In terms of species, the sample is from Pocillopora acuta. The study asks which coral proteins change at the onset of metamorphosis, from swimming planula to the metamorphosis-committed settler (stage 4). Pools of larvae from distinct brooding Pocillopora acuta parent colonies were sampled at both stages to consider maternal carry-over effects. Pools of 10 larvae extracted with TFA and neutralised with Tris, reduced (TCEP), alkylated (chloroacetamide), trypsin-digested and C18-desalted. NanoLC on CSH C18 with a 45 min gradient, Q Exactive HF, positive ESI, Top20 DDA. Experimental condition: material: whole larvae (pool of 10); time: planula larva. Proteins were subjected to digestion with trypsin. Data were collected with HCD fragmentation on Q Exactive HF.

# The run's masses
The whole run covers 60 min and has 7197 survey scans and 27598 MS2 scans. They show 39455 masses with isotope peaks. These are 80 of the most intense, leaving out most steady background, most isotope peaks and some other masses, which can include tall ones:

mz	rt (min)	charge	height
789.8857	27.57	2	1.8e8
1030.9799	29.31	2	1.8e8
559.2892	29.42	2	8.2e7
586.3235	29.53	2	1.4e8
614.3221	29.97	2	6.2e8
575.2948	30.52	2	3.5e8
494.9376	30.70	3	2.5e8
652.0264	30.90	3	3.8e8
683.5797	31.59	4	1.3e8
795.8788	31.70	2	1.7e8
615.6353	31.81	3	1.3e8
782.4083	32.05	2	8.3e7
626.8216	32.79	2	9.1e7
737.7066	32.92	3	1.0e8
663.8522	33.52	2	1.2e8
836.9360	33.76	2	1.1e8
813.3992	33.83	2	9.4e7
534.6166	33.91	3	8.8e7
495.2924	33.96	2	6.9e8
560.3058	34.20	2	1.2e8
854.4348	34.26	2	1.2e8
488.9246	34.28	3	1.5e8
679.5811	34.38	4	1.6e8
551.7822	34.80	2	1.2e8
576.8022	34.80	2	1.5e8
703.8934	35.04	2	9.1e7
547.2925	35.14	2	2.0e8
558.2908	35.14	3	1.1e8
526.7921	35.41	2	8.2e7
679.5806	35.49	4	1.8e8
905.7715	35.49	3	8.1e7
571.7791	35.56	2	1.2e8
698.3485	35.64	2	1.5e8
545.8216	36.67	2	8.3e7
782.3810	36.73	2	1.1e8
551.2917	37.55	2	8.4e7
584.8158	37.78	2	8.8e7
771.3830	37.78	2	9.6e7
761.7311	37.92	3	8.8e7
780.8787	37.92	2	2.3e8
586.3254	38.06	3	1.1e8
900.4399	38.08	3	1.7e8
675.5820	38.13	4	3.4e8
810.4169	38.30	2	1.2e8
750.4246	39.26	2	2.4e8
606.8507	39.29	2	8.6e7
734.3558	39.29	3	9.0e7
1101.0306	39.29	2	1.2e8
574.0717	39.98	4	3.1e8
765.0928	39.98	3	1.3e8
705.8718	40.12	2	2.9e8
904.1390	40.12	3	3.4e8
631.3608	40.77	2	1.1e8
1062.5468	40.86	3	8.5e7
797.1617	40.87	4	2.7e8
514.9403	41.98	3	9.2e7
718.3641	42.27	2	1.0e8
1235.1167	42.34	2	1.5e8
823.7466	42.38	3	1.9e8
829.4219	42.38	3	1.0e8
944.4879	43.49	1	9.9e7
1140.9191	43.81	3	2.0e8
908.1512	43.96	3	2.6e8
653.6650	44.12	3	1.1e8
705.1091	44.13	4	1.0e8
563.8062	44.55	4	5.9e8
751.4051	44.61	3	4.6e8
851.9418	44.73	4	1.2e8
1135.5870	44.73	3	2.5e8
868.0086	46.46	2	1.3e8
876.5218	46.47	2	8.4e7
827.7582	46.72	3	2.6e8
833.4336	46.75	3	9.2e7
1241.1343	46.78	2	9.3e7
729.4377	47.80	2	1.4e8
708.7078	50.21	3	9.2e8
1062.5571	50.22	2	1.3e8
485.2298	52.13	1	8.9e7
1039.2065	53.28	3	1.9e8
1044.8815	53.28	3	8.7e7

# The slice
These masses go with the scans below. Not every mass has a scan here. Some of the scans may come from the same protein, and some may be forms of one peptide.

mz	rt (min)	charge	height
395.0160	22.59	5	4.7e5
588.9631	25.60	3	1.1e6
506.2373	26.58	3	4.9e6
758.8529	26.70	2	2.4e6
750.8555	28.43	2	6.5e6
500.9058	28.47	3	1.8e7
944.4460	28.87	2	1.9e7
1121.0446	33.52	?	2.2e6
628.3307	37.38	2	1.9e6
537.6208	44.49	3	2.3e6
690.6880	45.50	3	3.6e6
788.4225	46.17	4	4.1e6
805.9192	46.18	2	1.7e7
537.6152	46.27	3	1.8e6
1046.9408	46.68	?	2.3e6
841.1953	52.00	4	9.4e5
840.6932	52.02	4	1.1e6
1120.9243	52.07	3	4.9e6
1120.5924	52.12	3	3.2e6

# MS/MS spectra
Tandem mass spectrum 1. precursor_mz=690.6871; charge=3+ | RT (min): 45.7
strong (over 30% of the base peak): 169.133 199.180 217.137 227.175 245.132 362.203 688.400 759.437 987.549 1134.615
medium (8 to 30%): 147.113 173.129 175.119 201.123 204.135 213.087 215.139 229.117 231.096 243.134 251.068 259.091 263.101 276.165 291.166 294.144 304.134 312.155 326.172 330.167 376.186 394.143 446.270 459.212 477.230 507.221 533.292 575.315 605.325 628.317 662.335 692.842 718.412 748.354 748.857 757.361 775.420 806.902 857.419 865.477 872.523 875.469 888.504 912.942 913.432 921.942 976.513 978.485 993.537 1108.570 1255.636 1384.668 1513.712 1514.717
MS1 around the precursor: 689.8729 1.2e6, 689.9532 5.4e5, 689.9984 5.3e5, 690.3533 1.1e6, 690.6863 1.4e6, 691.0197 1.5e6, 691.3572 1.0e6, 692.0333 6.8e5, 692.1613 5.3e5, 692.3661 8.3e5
Candidate peptides: {"ILETVEEFDQFLKDAGSK picked at isotope +1": "near certain"}
Protein: Thioredoxin domain-containing protein (pdam_00006148, A0A3M6TDS3, Pocillopora damicornis)
Annotation: y1 at 147.113, internal TV-CO at 173.129, a2 at 199.180, internal TV at 201.123, internal ET-H2O at 213.087, internal LE-CO at 215.139, b2 at 227.175, internal VE at 229.117, internal ET at 231.096, internal LE at 243.134, internal EE at 259.091, internal FD at 263.101, y3 at 291.166, internal ETV-H2O at 312.155, internal ETV at 330.167, y4 at 362.203, internal ETVE at 459.212, y5 at 477.230, y6 at 605.325, y11²⁺ at 628.317, y12²⁺ at 692.842, y7 at 718.412, y13-H2O²⁺ at 748.354, y13-NH3²⁺ at 748.857, y13²⁺ at 757.361, y14²⁺ at 806.902, y15²⁺ at 857.419, y8 at 865.477, y16-H2O²⁺ at 912.942, y16-NH3²⁺ at 913.432, y16²⁺ at 921.942, y9-NH3 at 976.513, y17²⁺ at 978.485, y9 at 993.537, y10 at 1108.570, y11 at 1255.636, y12 at 1384.668, y13 at 1513.712, y13+i at 1514.717

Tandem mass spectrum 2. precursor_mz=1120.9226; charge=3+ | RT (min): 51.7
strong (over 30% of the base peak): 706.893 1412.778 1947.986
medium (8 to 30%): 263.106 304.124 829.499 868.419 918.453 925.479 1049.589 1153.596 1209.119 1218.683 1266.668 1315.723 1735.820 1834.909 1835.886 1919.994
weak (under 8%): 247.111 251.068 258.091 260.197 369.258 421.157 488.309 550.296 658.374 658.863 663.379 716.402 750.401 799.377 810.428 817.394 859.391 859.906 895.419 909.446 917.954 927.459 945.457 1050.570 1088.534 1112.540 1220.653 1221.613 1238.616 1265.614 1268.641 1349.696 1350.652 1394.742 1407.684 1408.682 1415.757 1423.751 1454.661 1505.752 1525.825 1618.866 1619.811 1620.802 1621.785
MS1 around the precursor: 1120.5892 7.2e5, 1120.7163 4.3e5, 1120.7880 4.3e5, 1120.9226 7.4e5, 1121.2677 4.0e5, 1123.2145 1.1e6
Candidate peptides: {"LRVPSYLGYGNEGVDDVIPPGANLLFDVELK picked at isotope +1": "near certain"}
Protein: peptidylprolyl isomerase (pdam_00016920, A0A3M6UKZ7, Pocillopora damicornis)
Annotation: y2 at 260.197, b3 at 369.258, y4 at 488.309, internal PPGANL at 550.296, y12²⁺ at 658.374, y13²⁺ at 706.893, b6 at 716.402, y6 at 750.401, b7 at 829.499, b16-NH3²⁺ at 859.906, b16²⁺ at 868.419, b17-NH3²⁺ at 909.446, b17²⁺ at 917.954, b17²⁺+i at 918.453, b9 at 1049.589, y11 at 1218.683, b11 at 1220.653, y12 at 1315.723, b12 at 1349.696, y13-H2O at 1394.742, y13 at 1412.778, b14 at 1505.752, b15 at 1620.802, b16 at 1735.820, b17 at 1834.909, a18 at 1919.994, b18 at 1947.986

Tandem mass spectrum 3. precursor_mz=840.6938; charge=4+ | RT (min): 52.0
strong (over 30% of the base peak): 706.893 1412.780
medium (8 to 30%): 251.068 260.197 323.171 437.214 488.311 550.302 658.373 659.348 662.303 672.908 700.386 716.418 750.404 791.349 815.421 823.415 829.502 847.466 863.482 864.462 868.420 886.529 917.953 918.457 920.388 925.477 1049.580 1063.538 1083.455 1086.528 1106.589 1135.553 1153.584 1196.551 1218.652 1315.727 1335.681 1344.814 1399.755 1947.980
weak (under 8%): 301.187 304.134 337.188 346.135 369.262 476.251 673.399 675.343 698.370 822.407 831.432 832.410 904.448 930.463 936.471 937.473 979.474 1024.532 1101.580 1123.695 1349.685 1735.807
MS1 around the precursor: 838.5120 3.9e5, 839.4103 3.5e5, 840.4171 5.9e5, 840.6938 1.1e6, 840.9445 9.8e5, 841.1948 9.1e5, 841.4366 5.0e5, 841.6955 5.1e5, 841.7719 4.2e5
Candidate peptides: {"LRVPSYLGYGNEGVDDVIPPGANLLFDVELK": "near certain"}
Protein: peptidylprolyl isomerase (pdam_00016920, A0A3M6UKZ7, Pocillopora damicornis)
Annotation: y2 at 260.197, internal PPGA at 323.171, b3 at 369.262, internal PPGAN at 437.214, y4 at 488.311, internal PPGANL at 550.302, y12²⁺ at 658.373, b12²⁺ at 675.343, y13²⁺ at 706.893, b6 at 716.418, y6 at 750.404, b7 at 829.502, y7 at 863.482, b16²⁺ at 868.420, b17²⁺ at 917.953, b17²⁺+i at 918.457, b9 at 1049.580, b10 at 1106.589, y12 at 1315.727, b12 at 1349.685, y13 at 1412.780, b18 at 1947.980

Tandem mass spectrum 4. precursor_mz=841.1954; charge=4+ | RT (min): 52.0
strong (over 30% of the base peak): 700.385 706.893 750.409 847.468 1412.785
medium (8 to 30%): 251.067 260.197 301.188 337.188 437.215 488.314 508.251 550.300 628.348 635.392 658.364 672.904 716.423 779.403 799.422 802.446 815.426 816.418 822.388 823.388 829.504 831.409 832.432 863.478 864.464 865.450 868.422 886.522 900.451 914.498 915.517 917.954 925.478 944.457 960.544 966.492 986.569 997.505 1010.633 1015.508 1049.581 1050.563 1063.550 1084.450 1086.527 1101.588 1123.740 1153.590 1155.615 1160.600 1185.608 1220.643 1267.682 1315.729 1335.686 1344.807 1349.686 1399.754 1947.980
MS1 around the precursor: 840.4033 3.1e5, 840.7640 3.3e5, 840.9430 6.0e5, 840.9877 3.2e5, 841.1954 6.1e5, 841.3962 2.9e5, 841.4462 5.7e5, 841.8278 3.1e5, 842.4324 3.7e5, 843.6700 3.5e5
Candidate peptides: {"LRVPSYLGYGNEGVDDVIPPGANLLFDVELK picked at isotope +2": "very likely"}
Protein: peptidylprolyl isomerase (pdam_00016920, A0A3M6UKZ7, Pocillopora damicornis)
Annotation: y2 at 260.197, internal PPGAN at 437.215, y4 at 488.314, internal PPGANL at 550.300, y12²⁺ at 658.364, y13²⁺ at 706.893, y6 at 750.409, b7 at 829.504, y7 at 863.478, b16²⁺ at 868.422, b8 at 886.522, b17²⁺ at 917.954, b9 at 1049.581, b11 at 1220.643, y12 at 1315.729, b12 at 1349.686, y13 at 1412.785, b18 at 1947.980

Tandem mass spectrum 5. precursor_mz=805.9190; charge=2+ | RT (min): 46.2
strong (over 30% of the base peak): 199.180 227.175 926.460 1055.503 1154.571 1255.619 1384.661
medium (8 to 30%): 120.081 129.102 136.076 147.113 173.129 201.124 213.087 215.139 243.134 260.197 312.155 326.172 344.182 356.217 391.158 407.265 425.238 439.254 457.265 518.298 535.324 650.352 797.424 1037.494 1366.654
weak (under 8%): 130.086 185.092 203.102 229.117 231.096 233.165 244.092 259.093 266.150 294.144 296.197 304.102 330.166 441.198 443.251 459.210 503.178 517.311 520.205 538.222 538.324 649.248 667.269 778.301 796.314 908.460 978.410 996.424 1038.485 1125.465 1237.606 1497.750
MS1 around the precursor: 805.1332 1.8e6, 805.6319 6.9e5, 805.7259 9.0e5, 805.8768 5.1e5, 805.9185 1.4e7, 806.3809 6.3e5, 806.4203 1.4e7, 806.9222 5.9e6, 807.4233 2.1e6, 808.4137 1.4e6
Candidate peptides: {"ILETVEEFDQFLK": "near certain"}
Protein: Thioredoxin domain-containing protein (pdam_00006148, A0A3M6TDS3, Pocillopora damicornis)
Annotation: F immonium at 120.081, y1-H2O at 129.102, y1-NH3 at 130.086, y1 at 147.113, internal TV-CO at 173.129, a2 at 199.180, internal TV at 201.124, internal ET-CO at 203.102, internal ET-H2O at 213.087, internal LE-CO at 215.139, b2 at 227.175, internal VE at 229.117, internal ET at 231.096, internal LE at 243.134, internal DQ at 244.092, internal EE at 259.093, y2 at 260.197, internal ETV-H2O at 312.155, internal LET-H2O at 326.172, internal ETV at 330.166, internal LET at 344.182, b3 at 356.217, internal FDQ at 391.158, y3 at 407.265, b4-H2O at 439.254, internal LETV at 443.251, b4 at 457.265, internal ETVE at 459.210, y4-H2O at 517.311, y4-NH3 at 518.298, internal EFDQ at 520.205, y4 at 535.324, b5-H2O at 538.324, y5 at 650.352, y6 at 797.424, y7 at 926.460, y8-H2O at 1037.494, y8-NH3 at 1038.485, y8 at 1055.503, y9 at 1154.571, y10-H2O at 1237.606, y10 at 1255.619, y11-H2O at 1366.654, y11 at 1384.661, y12 at 1497.750

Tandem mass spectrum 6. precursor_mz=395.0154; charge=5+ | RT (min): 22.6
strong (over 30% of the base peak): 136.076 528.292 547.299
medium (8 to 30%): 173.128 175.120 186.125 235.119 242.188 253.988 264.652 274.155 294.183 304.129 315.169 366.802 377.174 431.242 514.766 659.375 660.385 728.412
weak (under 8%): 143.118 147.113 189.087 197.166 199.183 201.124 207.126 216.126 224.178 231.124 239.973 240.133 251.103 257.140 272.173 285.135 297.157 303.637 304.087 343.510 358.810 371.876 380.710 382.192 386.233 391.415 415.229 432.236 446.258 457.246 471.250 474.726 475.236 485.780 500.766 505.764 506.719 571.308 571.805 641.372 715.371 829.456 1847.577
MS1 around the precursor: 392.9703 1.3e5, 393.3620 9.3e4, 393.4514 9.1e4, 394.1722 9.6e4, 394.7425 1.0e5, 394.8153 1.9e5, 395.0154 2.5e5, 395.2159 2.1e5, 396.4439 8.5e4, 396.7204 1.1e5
Candidate peptides: {"GKEPTKHYSITSIPHFK picked at isotope +1": "near certain"}
Protein: Thioredoxin domain-containing protein (pdam_00006148, A0A3M6TDS3, Pocillopora damicornis)
Annotation: Y immonium at 136.076, y1 at 147.113, b2 at 186.125, y3²⁺ at 216.126, b5²⁺ at 257.140, y4²⁺ at 264.652, y2 at 294.183, b3-H2O at 297.157, b3 at 315.169, b9³⁺ at 343.510, b7-H2O²⁺ at 380.710, internal PHF at 382.192, precursor-NH3⁵⁺ at 391.415, y7²⁺ at 415.229, y3 at 431.242, b8²⁺ at 471.250, b9-H2O²⁺ at 505.764, b9²⁺ at 514.766, y4 at 528.292, b10²⁺ at 571.308, b10²⁺+i at 571.805, b6 at 641.372, y6 at 728.412, y7 at 829.456

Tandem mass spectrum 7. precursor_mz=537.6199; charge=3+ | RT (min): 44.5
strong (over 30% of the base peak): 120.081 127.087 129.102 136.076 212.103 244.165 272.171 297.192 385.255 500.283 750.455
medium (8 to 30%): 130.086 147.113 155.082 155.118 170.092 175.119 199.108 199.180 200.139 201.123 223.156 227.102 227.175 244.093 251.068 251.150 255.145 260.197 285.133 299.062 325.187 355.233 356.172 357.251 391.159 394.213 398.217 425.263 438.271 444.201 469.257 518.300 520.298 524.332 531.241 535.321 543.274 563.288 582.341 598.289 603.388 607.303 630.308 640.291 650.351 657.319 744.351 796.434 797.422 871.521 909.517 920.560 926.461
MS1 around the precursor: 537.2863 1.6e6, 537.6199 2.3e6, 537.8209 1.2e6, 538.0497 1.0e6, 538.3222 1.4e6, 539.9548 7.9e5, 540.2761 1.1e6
Same neutral mass as scan 5, at another charge, but 2 min earlier. The peaks in common include that scan's b2, y1, y2, y4, y5, y6 and y7.
Candidate peptides: {"ILETVEEFDQFLK": "very likely"}
Protein: Thioredoxin domain-containing protein (pdam_00006148, A0A3M6TDS3, Pocillopora damicornis)
Annotation: F immonium at 120.081, y1-H2O at 129.102, y1-NH3 at 130.086, y1 at 147.113, a2 at 199.180, b2 at 227.175, y2 at 260.197, internal FDQ at 391.159, y4-NH3 at 518.300, y4 at 535.321, y5 at 650.351, y6 at 797.422, y7 at 926.461

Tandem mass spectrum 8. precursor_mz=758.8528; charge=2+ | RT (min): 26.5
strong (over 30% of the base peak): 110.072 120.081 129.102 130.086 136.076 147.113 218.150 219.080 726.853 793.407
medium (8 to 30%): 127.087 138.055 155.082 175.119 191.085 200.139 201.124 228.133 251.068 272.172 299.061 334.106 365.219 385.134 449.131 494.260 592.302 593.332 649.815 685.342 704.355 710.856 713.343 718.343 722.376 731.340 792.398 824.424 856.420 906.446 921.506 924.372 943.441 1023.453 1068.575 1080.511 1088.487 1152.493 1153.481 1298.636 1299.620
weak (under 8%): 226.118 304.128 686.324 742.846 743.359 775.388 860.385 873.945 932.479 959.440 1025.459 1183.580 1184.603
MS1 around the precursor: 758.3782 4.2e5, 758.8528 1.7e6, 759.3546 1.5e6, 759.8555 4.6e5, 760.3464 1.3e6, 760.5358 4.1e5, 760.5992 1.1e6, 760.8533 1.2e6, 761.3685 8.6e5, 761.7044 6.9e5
Candidate peptides: {"M(ox)ADDFKAEVEFAK": "near certain"}
Protein: Thioredoxin domain-containing protein (pdam_00006148, A0A3M6TDS3, Pocillopora damicornis)
Annotation: F immonium at 120.081, y1-H2O at 129.102, y1-NH3 at 130.086, y1 at 147.113, b2-CH4SO at 155.082, a2 at 191.085, y2-H2O at 200.139, y2-NH3 at 201.124, y2 at 218.150, b2 at 219.080, b3 at 334.106, y3 at 365.219, b4-CH4SO at 385.134, b4 at 449.131, y4 at 494.260, y10²⁺ at 592.302, y5 at 593.332, y11²⁺ at 649.815, y12²⁺ at 685.342, y6-H2O at 704.355, y6 at 722.376, precursor-CH4SO²⁺ at 726.853, b7-CH4SO at 731.340, y7-H2O at 775.388, y7 at 793.407, y8 at 921.506, b8 at 924.372, b9-CH4SO at 959.440, b9 at 1023.453, y9 at 1068.575, b10-CH4SO at 1088.487, b10 at 1152.493, y10 at 1183.580, y11 at 1298.636

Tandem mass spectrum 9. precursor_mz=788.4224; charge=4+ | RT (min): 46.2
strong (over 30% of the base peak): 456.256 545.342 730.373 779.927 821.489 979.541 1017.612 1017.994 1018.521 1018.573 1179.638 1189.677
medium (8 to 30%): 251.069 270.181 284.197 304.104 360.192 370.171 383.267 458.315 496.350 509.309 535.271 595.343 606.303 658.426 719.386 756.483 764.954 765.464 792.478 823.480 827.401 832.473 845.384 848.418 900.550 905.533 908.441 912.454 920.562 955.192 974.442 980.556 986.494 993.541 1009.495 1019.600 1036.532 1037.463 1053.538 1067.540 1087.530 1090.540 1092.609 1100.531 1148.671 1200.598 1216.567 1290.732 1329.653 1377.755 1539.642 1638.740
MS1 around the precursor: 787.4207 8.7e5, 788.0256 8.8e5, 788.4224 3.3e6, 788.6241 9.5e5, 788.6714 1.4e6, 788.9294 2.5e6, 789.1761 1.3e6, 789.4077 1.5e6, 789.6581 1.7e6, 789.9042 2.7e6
Candidate peptides: {"GLVLLTEEELSKHDGSDPNVPVYLSILGR": "very likely"}
Protein: Cytochrome b5 heme-binding domain-containing protein (pdam_00013264, A0A3M6TIS5, Pocillopora damicornis)
Annotation: b3 at 270.181, internal ILG at 284.197, internal PVY at 360.192, b4 at 383.267, b5 at 496.350, y9²⁺ at 509.309, y5 at 545.342, y6 at 658.426, y7 at 821.489, b17²⁺ at 912.454, y8 at 920.562, b19-NH3²⁺ at 1009.495, y9 at 1017.612, b20²⁺ at 1067.540
Probably mixed in: QASTPIFLLATAGMR (2+, m/z 788.93): y6 at 606.303, y7 at 719.386, y8 at 832.473, y9 at 979.541, y11 at 1189.677, y12 at 1290.732, y13 at 1377.755

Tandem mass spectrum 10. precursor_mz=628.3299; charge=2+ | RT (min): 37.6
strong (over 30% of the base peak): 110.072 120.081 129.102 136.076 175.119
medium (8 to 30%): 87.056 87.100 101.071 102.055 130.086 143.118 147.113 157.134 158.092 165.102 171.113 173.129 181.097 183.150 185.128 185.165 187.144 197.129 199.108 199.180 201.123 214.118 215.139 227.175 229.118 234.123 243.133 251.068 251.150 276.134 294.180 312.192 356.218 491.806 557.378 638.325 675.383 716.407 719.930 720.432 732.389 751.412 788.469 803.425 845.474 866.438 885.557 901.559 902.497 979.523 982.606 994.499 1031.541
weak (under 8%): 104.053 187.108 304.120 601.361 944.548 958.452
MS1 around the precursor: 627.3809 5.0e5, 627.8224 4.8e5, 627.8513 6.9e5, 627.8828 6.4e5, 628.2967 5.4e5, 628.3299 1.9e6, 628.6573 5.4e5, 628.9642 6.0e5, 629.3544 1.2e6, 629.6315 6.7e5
Candidate peptides: {"FQIDLTGTGFR picked at isotope +1": "very likely"}
Protein: G-protein coupled receptors family 2 profile 2 domain-containing protein (pdam_00004907, A0A3M6TLY8, Pocillopora damicornis)
Annotation: Q immonium at 101.071, F immonium at 120.081, y1-NH3 at 158.092, y1 at 175.119, b2 at 276.134, y6 at 638.325, y7 at 751.412, y8 at 866.438, y9 at 979.523

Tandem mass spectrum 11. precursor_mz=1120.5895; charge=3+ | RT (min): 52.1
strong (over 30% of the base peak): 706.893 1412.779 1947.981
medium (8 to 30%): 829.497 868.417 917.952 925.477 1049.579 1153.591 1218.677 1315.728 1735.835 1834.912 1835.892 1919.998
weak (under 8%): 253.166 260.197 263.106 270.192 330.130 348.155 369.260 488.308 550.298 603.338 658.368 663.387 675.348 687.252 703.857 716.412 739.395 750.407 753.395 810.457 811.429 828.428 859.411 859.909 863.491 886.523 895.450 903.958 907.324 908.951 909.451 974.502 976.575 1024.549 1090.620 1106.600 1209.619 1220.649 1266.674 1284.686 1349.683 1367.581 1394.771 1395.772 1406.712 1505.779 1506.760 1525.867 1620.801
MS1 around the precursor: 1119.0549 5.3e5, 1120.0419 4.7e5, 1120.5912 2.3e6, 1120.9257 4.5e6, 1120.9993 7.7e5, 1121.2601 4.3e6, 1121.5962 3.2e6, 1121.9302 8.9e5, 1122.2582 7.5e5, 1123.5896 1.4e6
The same neutral mass as scan 3, at another charge and at about the same time. Recurring here: that scan's y2, y4, y6, y7, y12, y12²⁺, y13 and y13²⁺.
Candidate peptides: {"LRVPSYLGYGNEGVDDVIPPGANLLFDVELK": "near certain"}
Protein: peptidylprolyl isomerase (pdam_00016920, A0A3M6UKZ7, Pocillopora damicornis)
Annotation: b2-NH3 at 253.166, y2 at 260.197, internal FD at 263.106, b2 at 270.192, internal VDD at 330.130, internal PSY at 348.155, b3 at 369.260, y4 at 488.308, internal PPGANL at 550.298, y5 at 603.338, y12²⁺ at 658.368, b12²⁺ at 675.348, b13²⁺ at 703.857, y13²⁺ at 706.893, b6 at 716.412, y6 at 750.407, b14²⁺ at 753.395, b7 at 829.497, b16-H2O²⁺ at 859.411, b16-NH3²⁺ at 859.909, y7 at 863.491, b16²⁺ at 868.417, b8 at 886.523, b17-H2O²⁺ at 908.951, b17-NH3²⁺ at 909.451, b17²⁺ at 917.952, b18²⁺ at 974.502, y8 at 976.575, b9 at 1049.579, y9 at 1090.620, b10 at 1106.600, y11 at 1218.677, b11 at 1220.649, y12 at 1315.728, b12 at 1349.683, y13-H2O at 1394.771, y13-NH3 at 1395.772, b13 at 1406.712, y13 at 1412.779, b14 at 1505.779, y14 at 1525.867, b15 at 1620.801, b16 at 1735.835, b17 at 1834.912, a18 at 1919.998, b18 at 1947.981

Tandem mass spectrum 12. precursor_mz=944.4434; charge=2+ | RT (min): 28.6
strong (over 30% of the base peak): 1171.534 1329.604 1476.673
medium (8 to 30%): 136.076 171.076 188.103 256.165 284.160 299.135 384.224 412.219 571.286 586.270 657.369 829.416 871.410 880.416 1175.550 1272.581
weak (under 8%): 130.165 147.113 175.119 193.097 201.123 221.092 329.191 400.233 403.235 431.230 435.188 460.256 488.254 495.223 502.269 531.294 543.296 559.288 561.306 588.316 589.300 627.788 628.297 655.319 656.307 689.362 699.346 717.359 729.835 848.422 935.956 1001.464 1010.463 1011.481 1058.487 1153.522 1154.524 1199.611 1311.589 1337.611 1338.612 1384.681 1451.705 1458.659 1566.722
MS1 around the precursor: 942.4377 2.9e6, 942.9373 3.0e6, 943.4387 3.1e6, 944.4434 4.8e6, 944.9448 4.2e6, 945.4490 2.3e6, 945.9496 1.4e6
Candidate peptides: {"GAP(ox)GIFGTP(ox)GGDGDSGLAGPR": "likely"}
Protein: Fibrillar collagen NC1 domain-containing protein (PMEA_00012591, A0AAU9WUM9, Pocillopora meandrina), if the peptide is right
Annotation: internal P(ox)G at 171.076, y1 at 175.119, internal P(ox)GI at 284.160, b4 at 299.135, y3 at 329.191, a5 at 384.224, y4 at 400.233, b5 at 412.219, internal P(ox)GIF at 431.230, internal P(ox)GIFG at 488.254, a6 at 531.294, b6 at 559.288, y13²⁺ at 586.270, internal P(ox)GIFGT at 589.300, y14-H2O²⁺ at 627.788, y15-H2O²⁺ at 656.307, y7 at 657.369, a8 at 689.362, b8-H2O at 699.346, b8 at 717.359, y16-H2O²⁺ at 729.835, y9 at 829.416, y19-H2O²⁺ at 871.410, y19²⁺ at 880.416, y11 at 1001.464, y12 at 1058.487, y13-H2O at 1153.522, y13-H2O+i at 1154.524, y13 at 1171.534, y14 at 1272.581, y15-H2O at 1311.589, y15 at 1329.604, y16-H2O at 1458.659, y16 at 1476.673

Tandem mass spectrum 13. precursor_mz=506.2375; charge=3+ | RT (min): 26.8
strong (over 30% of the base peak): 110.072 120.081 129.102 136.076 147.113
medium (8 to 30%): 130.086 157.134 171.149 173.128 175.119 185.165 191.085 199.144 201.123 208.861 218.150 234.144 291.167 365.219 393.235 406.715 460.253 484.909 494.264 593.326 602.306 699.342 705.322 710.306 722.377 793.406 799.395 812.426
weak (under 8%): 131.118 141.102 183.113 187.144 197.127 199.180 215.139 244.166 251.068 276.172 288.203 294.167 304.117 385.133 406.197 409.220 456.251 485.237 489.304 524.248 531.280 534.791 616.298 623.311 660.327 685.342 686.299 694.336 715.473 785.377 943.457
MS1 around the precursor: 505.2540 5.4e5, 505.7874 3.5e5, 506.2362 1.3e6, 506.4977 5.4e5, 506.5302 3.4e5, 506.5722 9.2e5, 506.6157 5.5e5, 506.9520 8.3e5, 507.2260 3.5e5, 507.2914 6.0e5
Same neutral mass as scan 8, at another charge and at about the same time. Recurring here: scan 8's y1, y2, y3, y4, y5, y6, y7 and y12²⁺.
Candidate peptides: {"M(ox)ADDFKAEVEFAK": "near certain"}
Protein: Thioredoxin domain-containing protein (pdam_00006148, A0A3M6TDS3, Pocillopora damicornis)
Annotation: F immonium at 120.081, y1-H2O at 129.102, y1-NH3 at 130.086, y1 at 147.113, y3²⁺ at 183.113, a2 at 191.085, y2-NH3 at 201.123, y2 at 218.150, y3 at 365.219, b4-CH4SO at 385.133, y4 at 494.264, y9²⁺ at 534.791, y5 at 593.326, y12²⁺ at 685.342, y6 at 722.377, y7 at 793.406

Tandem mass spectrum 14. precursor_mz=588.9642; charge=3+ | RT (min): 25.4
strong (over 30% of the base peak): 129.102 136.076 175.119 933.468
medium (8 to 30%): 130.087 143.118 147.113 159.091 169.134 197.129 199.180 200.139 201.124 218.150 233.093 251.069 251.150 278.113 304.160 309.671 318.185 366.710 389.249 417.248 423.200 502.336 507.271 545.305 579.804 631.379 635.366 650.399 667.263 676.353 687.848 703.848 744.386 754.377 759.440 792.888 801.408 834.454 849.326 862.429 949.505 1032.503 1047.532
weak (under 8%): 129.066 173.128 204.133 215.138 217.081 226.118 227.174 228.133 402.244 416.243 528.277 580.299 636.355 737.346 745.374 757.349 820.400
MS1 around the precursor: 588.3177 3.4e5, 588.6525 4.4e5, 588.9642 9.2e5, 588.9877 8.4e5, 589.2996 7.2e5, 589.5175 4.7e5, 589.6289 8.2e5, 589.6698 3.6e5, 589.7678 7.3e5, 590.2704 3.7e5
Candidate peptides: {"YNLNEDEKQELTLR": "near certain"}
Protein: Uncharacterized protein (PMEA_00008052, A0AAU9WN85, Pocillopora meandrina)
Annotation: Y immonium at 136.076, y1 at 175.119, b2 at 278.113, y3 at 389.249, y4 at 502.336, y5 at 631.379, y11²⁺ at 687.848, y12²⁺ at 744.386, y6 at 759.440, y13-NH3²⁺ at 792.888, y13²⁺ at 801.408
Probably mixed in: KIHGAQPVAWSEELAK (3+, m/z 588.65): y1 at 147.113, y2 at 218.150, b6 at 635.366, y6 at 676.353, y7 at 862.429, y8 at 933.468

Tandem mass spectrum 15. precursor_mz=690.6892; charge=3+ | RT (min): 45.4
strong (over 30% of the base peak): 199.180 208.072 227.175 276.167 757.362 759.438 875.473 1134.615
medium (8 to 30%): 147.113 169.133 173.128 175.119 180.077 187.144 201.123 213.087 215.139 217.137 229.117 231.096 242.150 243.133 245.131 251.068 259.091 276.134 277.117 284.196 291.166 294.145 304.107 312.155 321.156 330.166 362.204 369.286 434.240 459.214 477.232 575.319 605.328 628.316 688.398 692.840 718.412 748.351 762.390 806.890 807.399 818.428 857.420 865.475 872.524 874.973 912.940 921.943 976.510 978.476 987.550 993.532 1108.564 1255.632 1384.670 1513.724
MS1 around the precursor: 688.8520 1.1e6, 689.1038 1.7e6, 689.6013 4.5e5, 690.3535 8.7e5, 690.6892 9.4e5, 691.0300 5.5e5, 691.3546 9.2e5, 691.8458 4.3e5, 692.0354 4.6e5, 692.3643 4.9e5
Candidate peptides: {"ILETVEEFDQFLKDAGSK picked at isotope +1": "near certain"}
Protein: Thioredoxin domain-containing protein (pdam_00006148, A0A3M6TDS3, Pocillopora damicornis)
Annotation: y1 at 147.113, internal TV-CO at 173.128, a2 at 199.180, internal TV at 201.123, internal ET-H2O at 213.087, internal LE-CO at 215.139, b2 at 227.175, internal VE at 229.117, internal ET at 231.096, internal LE at 243.133, internal EE at 259.091, internal QF at 276.134, internal EF at 277.117, y3 at 291.166, internal ETV-H2O at 312.155, internal ETV at 330.166, y4 at 362.204, y5-H2O at 459.214, y5 at 477.232, y6 at 605.328, y11²⁺ at 628.316, y12²⁺ at 692.840, y7 at 718.412, y13-H2O²⁺ at 748.351, y13²⁺ at 757.362, y14²⁺ at 806.890, y14²⁺+i at 807.399, y15²⁺ at 857.420, y8 at 865.475, y16-H2O²⁺ at 912.940, y16²⁺ at 921.943, y9-NH3 at 976.510, y17²⁺ at 978.476, y9 at 993.532, y10 at 1108.564, y11 at 1255.632, y12 at 1384.670, y13 at 1513.724

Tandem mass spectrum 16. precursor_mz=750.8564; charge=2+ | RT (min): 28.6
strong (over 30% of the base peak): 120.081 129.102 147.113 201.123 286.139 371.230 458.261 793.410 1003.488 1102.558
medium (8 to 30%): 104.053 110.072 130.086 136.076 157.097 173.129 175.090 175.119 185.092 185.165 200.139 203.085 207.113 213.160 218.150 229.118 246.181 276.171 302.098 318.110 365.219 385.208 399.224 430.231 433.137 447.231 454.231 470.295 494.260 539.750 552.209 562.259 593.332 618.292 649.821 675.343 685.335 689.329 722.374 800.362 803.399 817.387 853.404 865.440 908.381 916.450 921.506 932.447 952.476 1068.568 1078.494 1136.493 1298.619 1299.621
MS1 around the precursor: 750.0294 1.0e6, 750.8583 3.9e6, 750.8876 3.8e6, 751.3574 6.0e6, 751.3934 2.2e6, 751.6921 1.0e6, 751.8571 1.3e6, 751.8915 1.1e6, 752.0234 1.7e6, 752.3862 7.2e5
Against scan 13, this peptide measures about 15.99 Da lighter. The peaks in common include scan 13's y1, y2, y3, y4, y5, y6, y7 and y12²⁺.
Candidate peptides: {"MADDFKAEVEFAK": "near certain"}
Protein: Thioredoxin domain-containing protein (pdam_00006148, A0A3M6TDS3, Pocillopora damicornis)
Annotation: M immonium at 104.053, F immonium at 120.081, y1-H2O at 129.102, y1-NH3 at 130.086, y1 at 147.113, a2 at 175.090, y2-H2O at 200.139, y2-NH3 at 201.123, b2 at 203.085, y2 at 218.150, internal ADD at 302.098, b3 at 318.110, y3 at 365.219, b4 at 433.137, y4 at 494.260, y5 at 593.332, y11²⁺ at 649.821, y12²⁺ at 685.335, y6 at 722.374, y7 at 793.410, b8 at 908.381, y8 at 921.506, y9 at 1068.568, b10 at 1136.493, y11 at 1298.619, y11+i at 1299.621

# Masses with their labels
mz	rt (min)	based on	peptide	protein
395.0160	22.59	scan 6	GKEPTKHYSITSIPHFK picked at isotope +1	Thioredoxin domain-containing protein (A0A3M6TDS3)
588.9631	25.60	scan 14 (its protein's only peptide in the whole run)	YNLNEDEKQELTLR	Uncharacterized protein (A0AAU9WN85) (rests on one peptide)
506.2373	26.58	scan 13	M(ox)ADDFKAEVEFAK	Thioredoxin domain-containing protein (A0A3M6TDS3)
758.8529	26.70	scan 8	M(ox)ADDFKAEVEFAK	Thioredoxin domain-containing protein (A0A3M6TDS3)
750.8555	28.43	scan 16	MADDFKAEVEFAK	Thioredoxin domain-containing protein (A0A3M6TDS3)
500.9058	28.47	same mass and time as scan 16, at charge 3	MADDFKAEVEFAK	Thioredoxin domain-containing protein (A0A3M6TDS3)
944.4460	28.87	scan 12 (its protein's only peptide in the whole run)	GAP(ox)GIFGTP(ox)GGDGDSGLAGPR (uncertain)	Fibrillar collagen NC1 domain-containing protein (A0AAU9WUM9), if the peptide is right (rests on one peptide)
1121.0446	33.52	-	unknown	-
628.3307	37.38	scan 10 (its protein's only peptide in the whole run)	FQIDLTGTGFR picked at isotope +1	G-protein coupled receptors family 2 profile 2 domain-containing protein (A0A3M6TLY8) (rests on one peptide)
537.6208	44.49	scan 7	ILETVEEFDQFLK	Thioredoxin domain-containing protein (A0A3M6TDS3)
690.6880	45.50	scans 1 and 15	ILETVEEFDQFLKDAGSK picked at isotope +1	Thioredoxin domain-containing protein (A0A3M6TDS3)
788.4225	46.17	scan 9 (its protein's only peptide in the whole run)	GLVLLTEEELSKHDGSDPNVPVYLSILGR	Cytochrome b5 heme-binding domain-containing protein (A0A3M6TIS5) (rests on one peptide)
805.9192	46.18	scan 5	ILETVEEFDQFLK	Thioredoxin domain-containing protein (A0A3M6TDS3)
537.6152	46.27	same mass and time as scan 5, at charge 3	ILETVEEFDQFLK	Thioredoxin domain-containing protein (A0A3M6TDS3)
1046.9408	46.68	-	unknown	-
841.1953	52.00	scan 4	LRVPSYLGYGNEGVDDVIPPGANLLFDVELK picked at isotope +2	peptidylprolyl isomerase (A0A3M6UKZ7)
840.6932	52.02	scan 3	LRVPSYLGYGNEGVDDVIPPGANLLFDVELK	peptidylprolyl isomerase (A0A3M6UKZ7)
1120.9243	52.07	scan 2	LRVPSYLGYGNEGVDDVIPPGANLLFDVELK picked at isotope +1	peptidylprolyl isomerase (A0A3M6UKZ7)
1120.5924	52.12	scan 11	LRVPSYLGYGNEGVDDVIPPGANLLFDVELK	peptidylprolyl isomerase (A0A3M6UKZ7)

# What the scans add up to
- Scans 1, 5, 6, 7, 8, 13, 15 and 16: 4 peptides of Thioredoxin domain-containing protein (pdam_00006148, A0A3M6TDS3, Pocillopora damicornis). These scans cover residues 3-20, 44-56 and 222-238 of its 265 residues.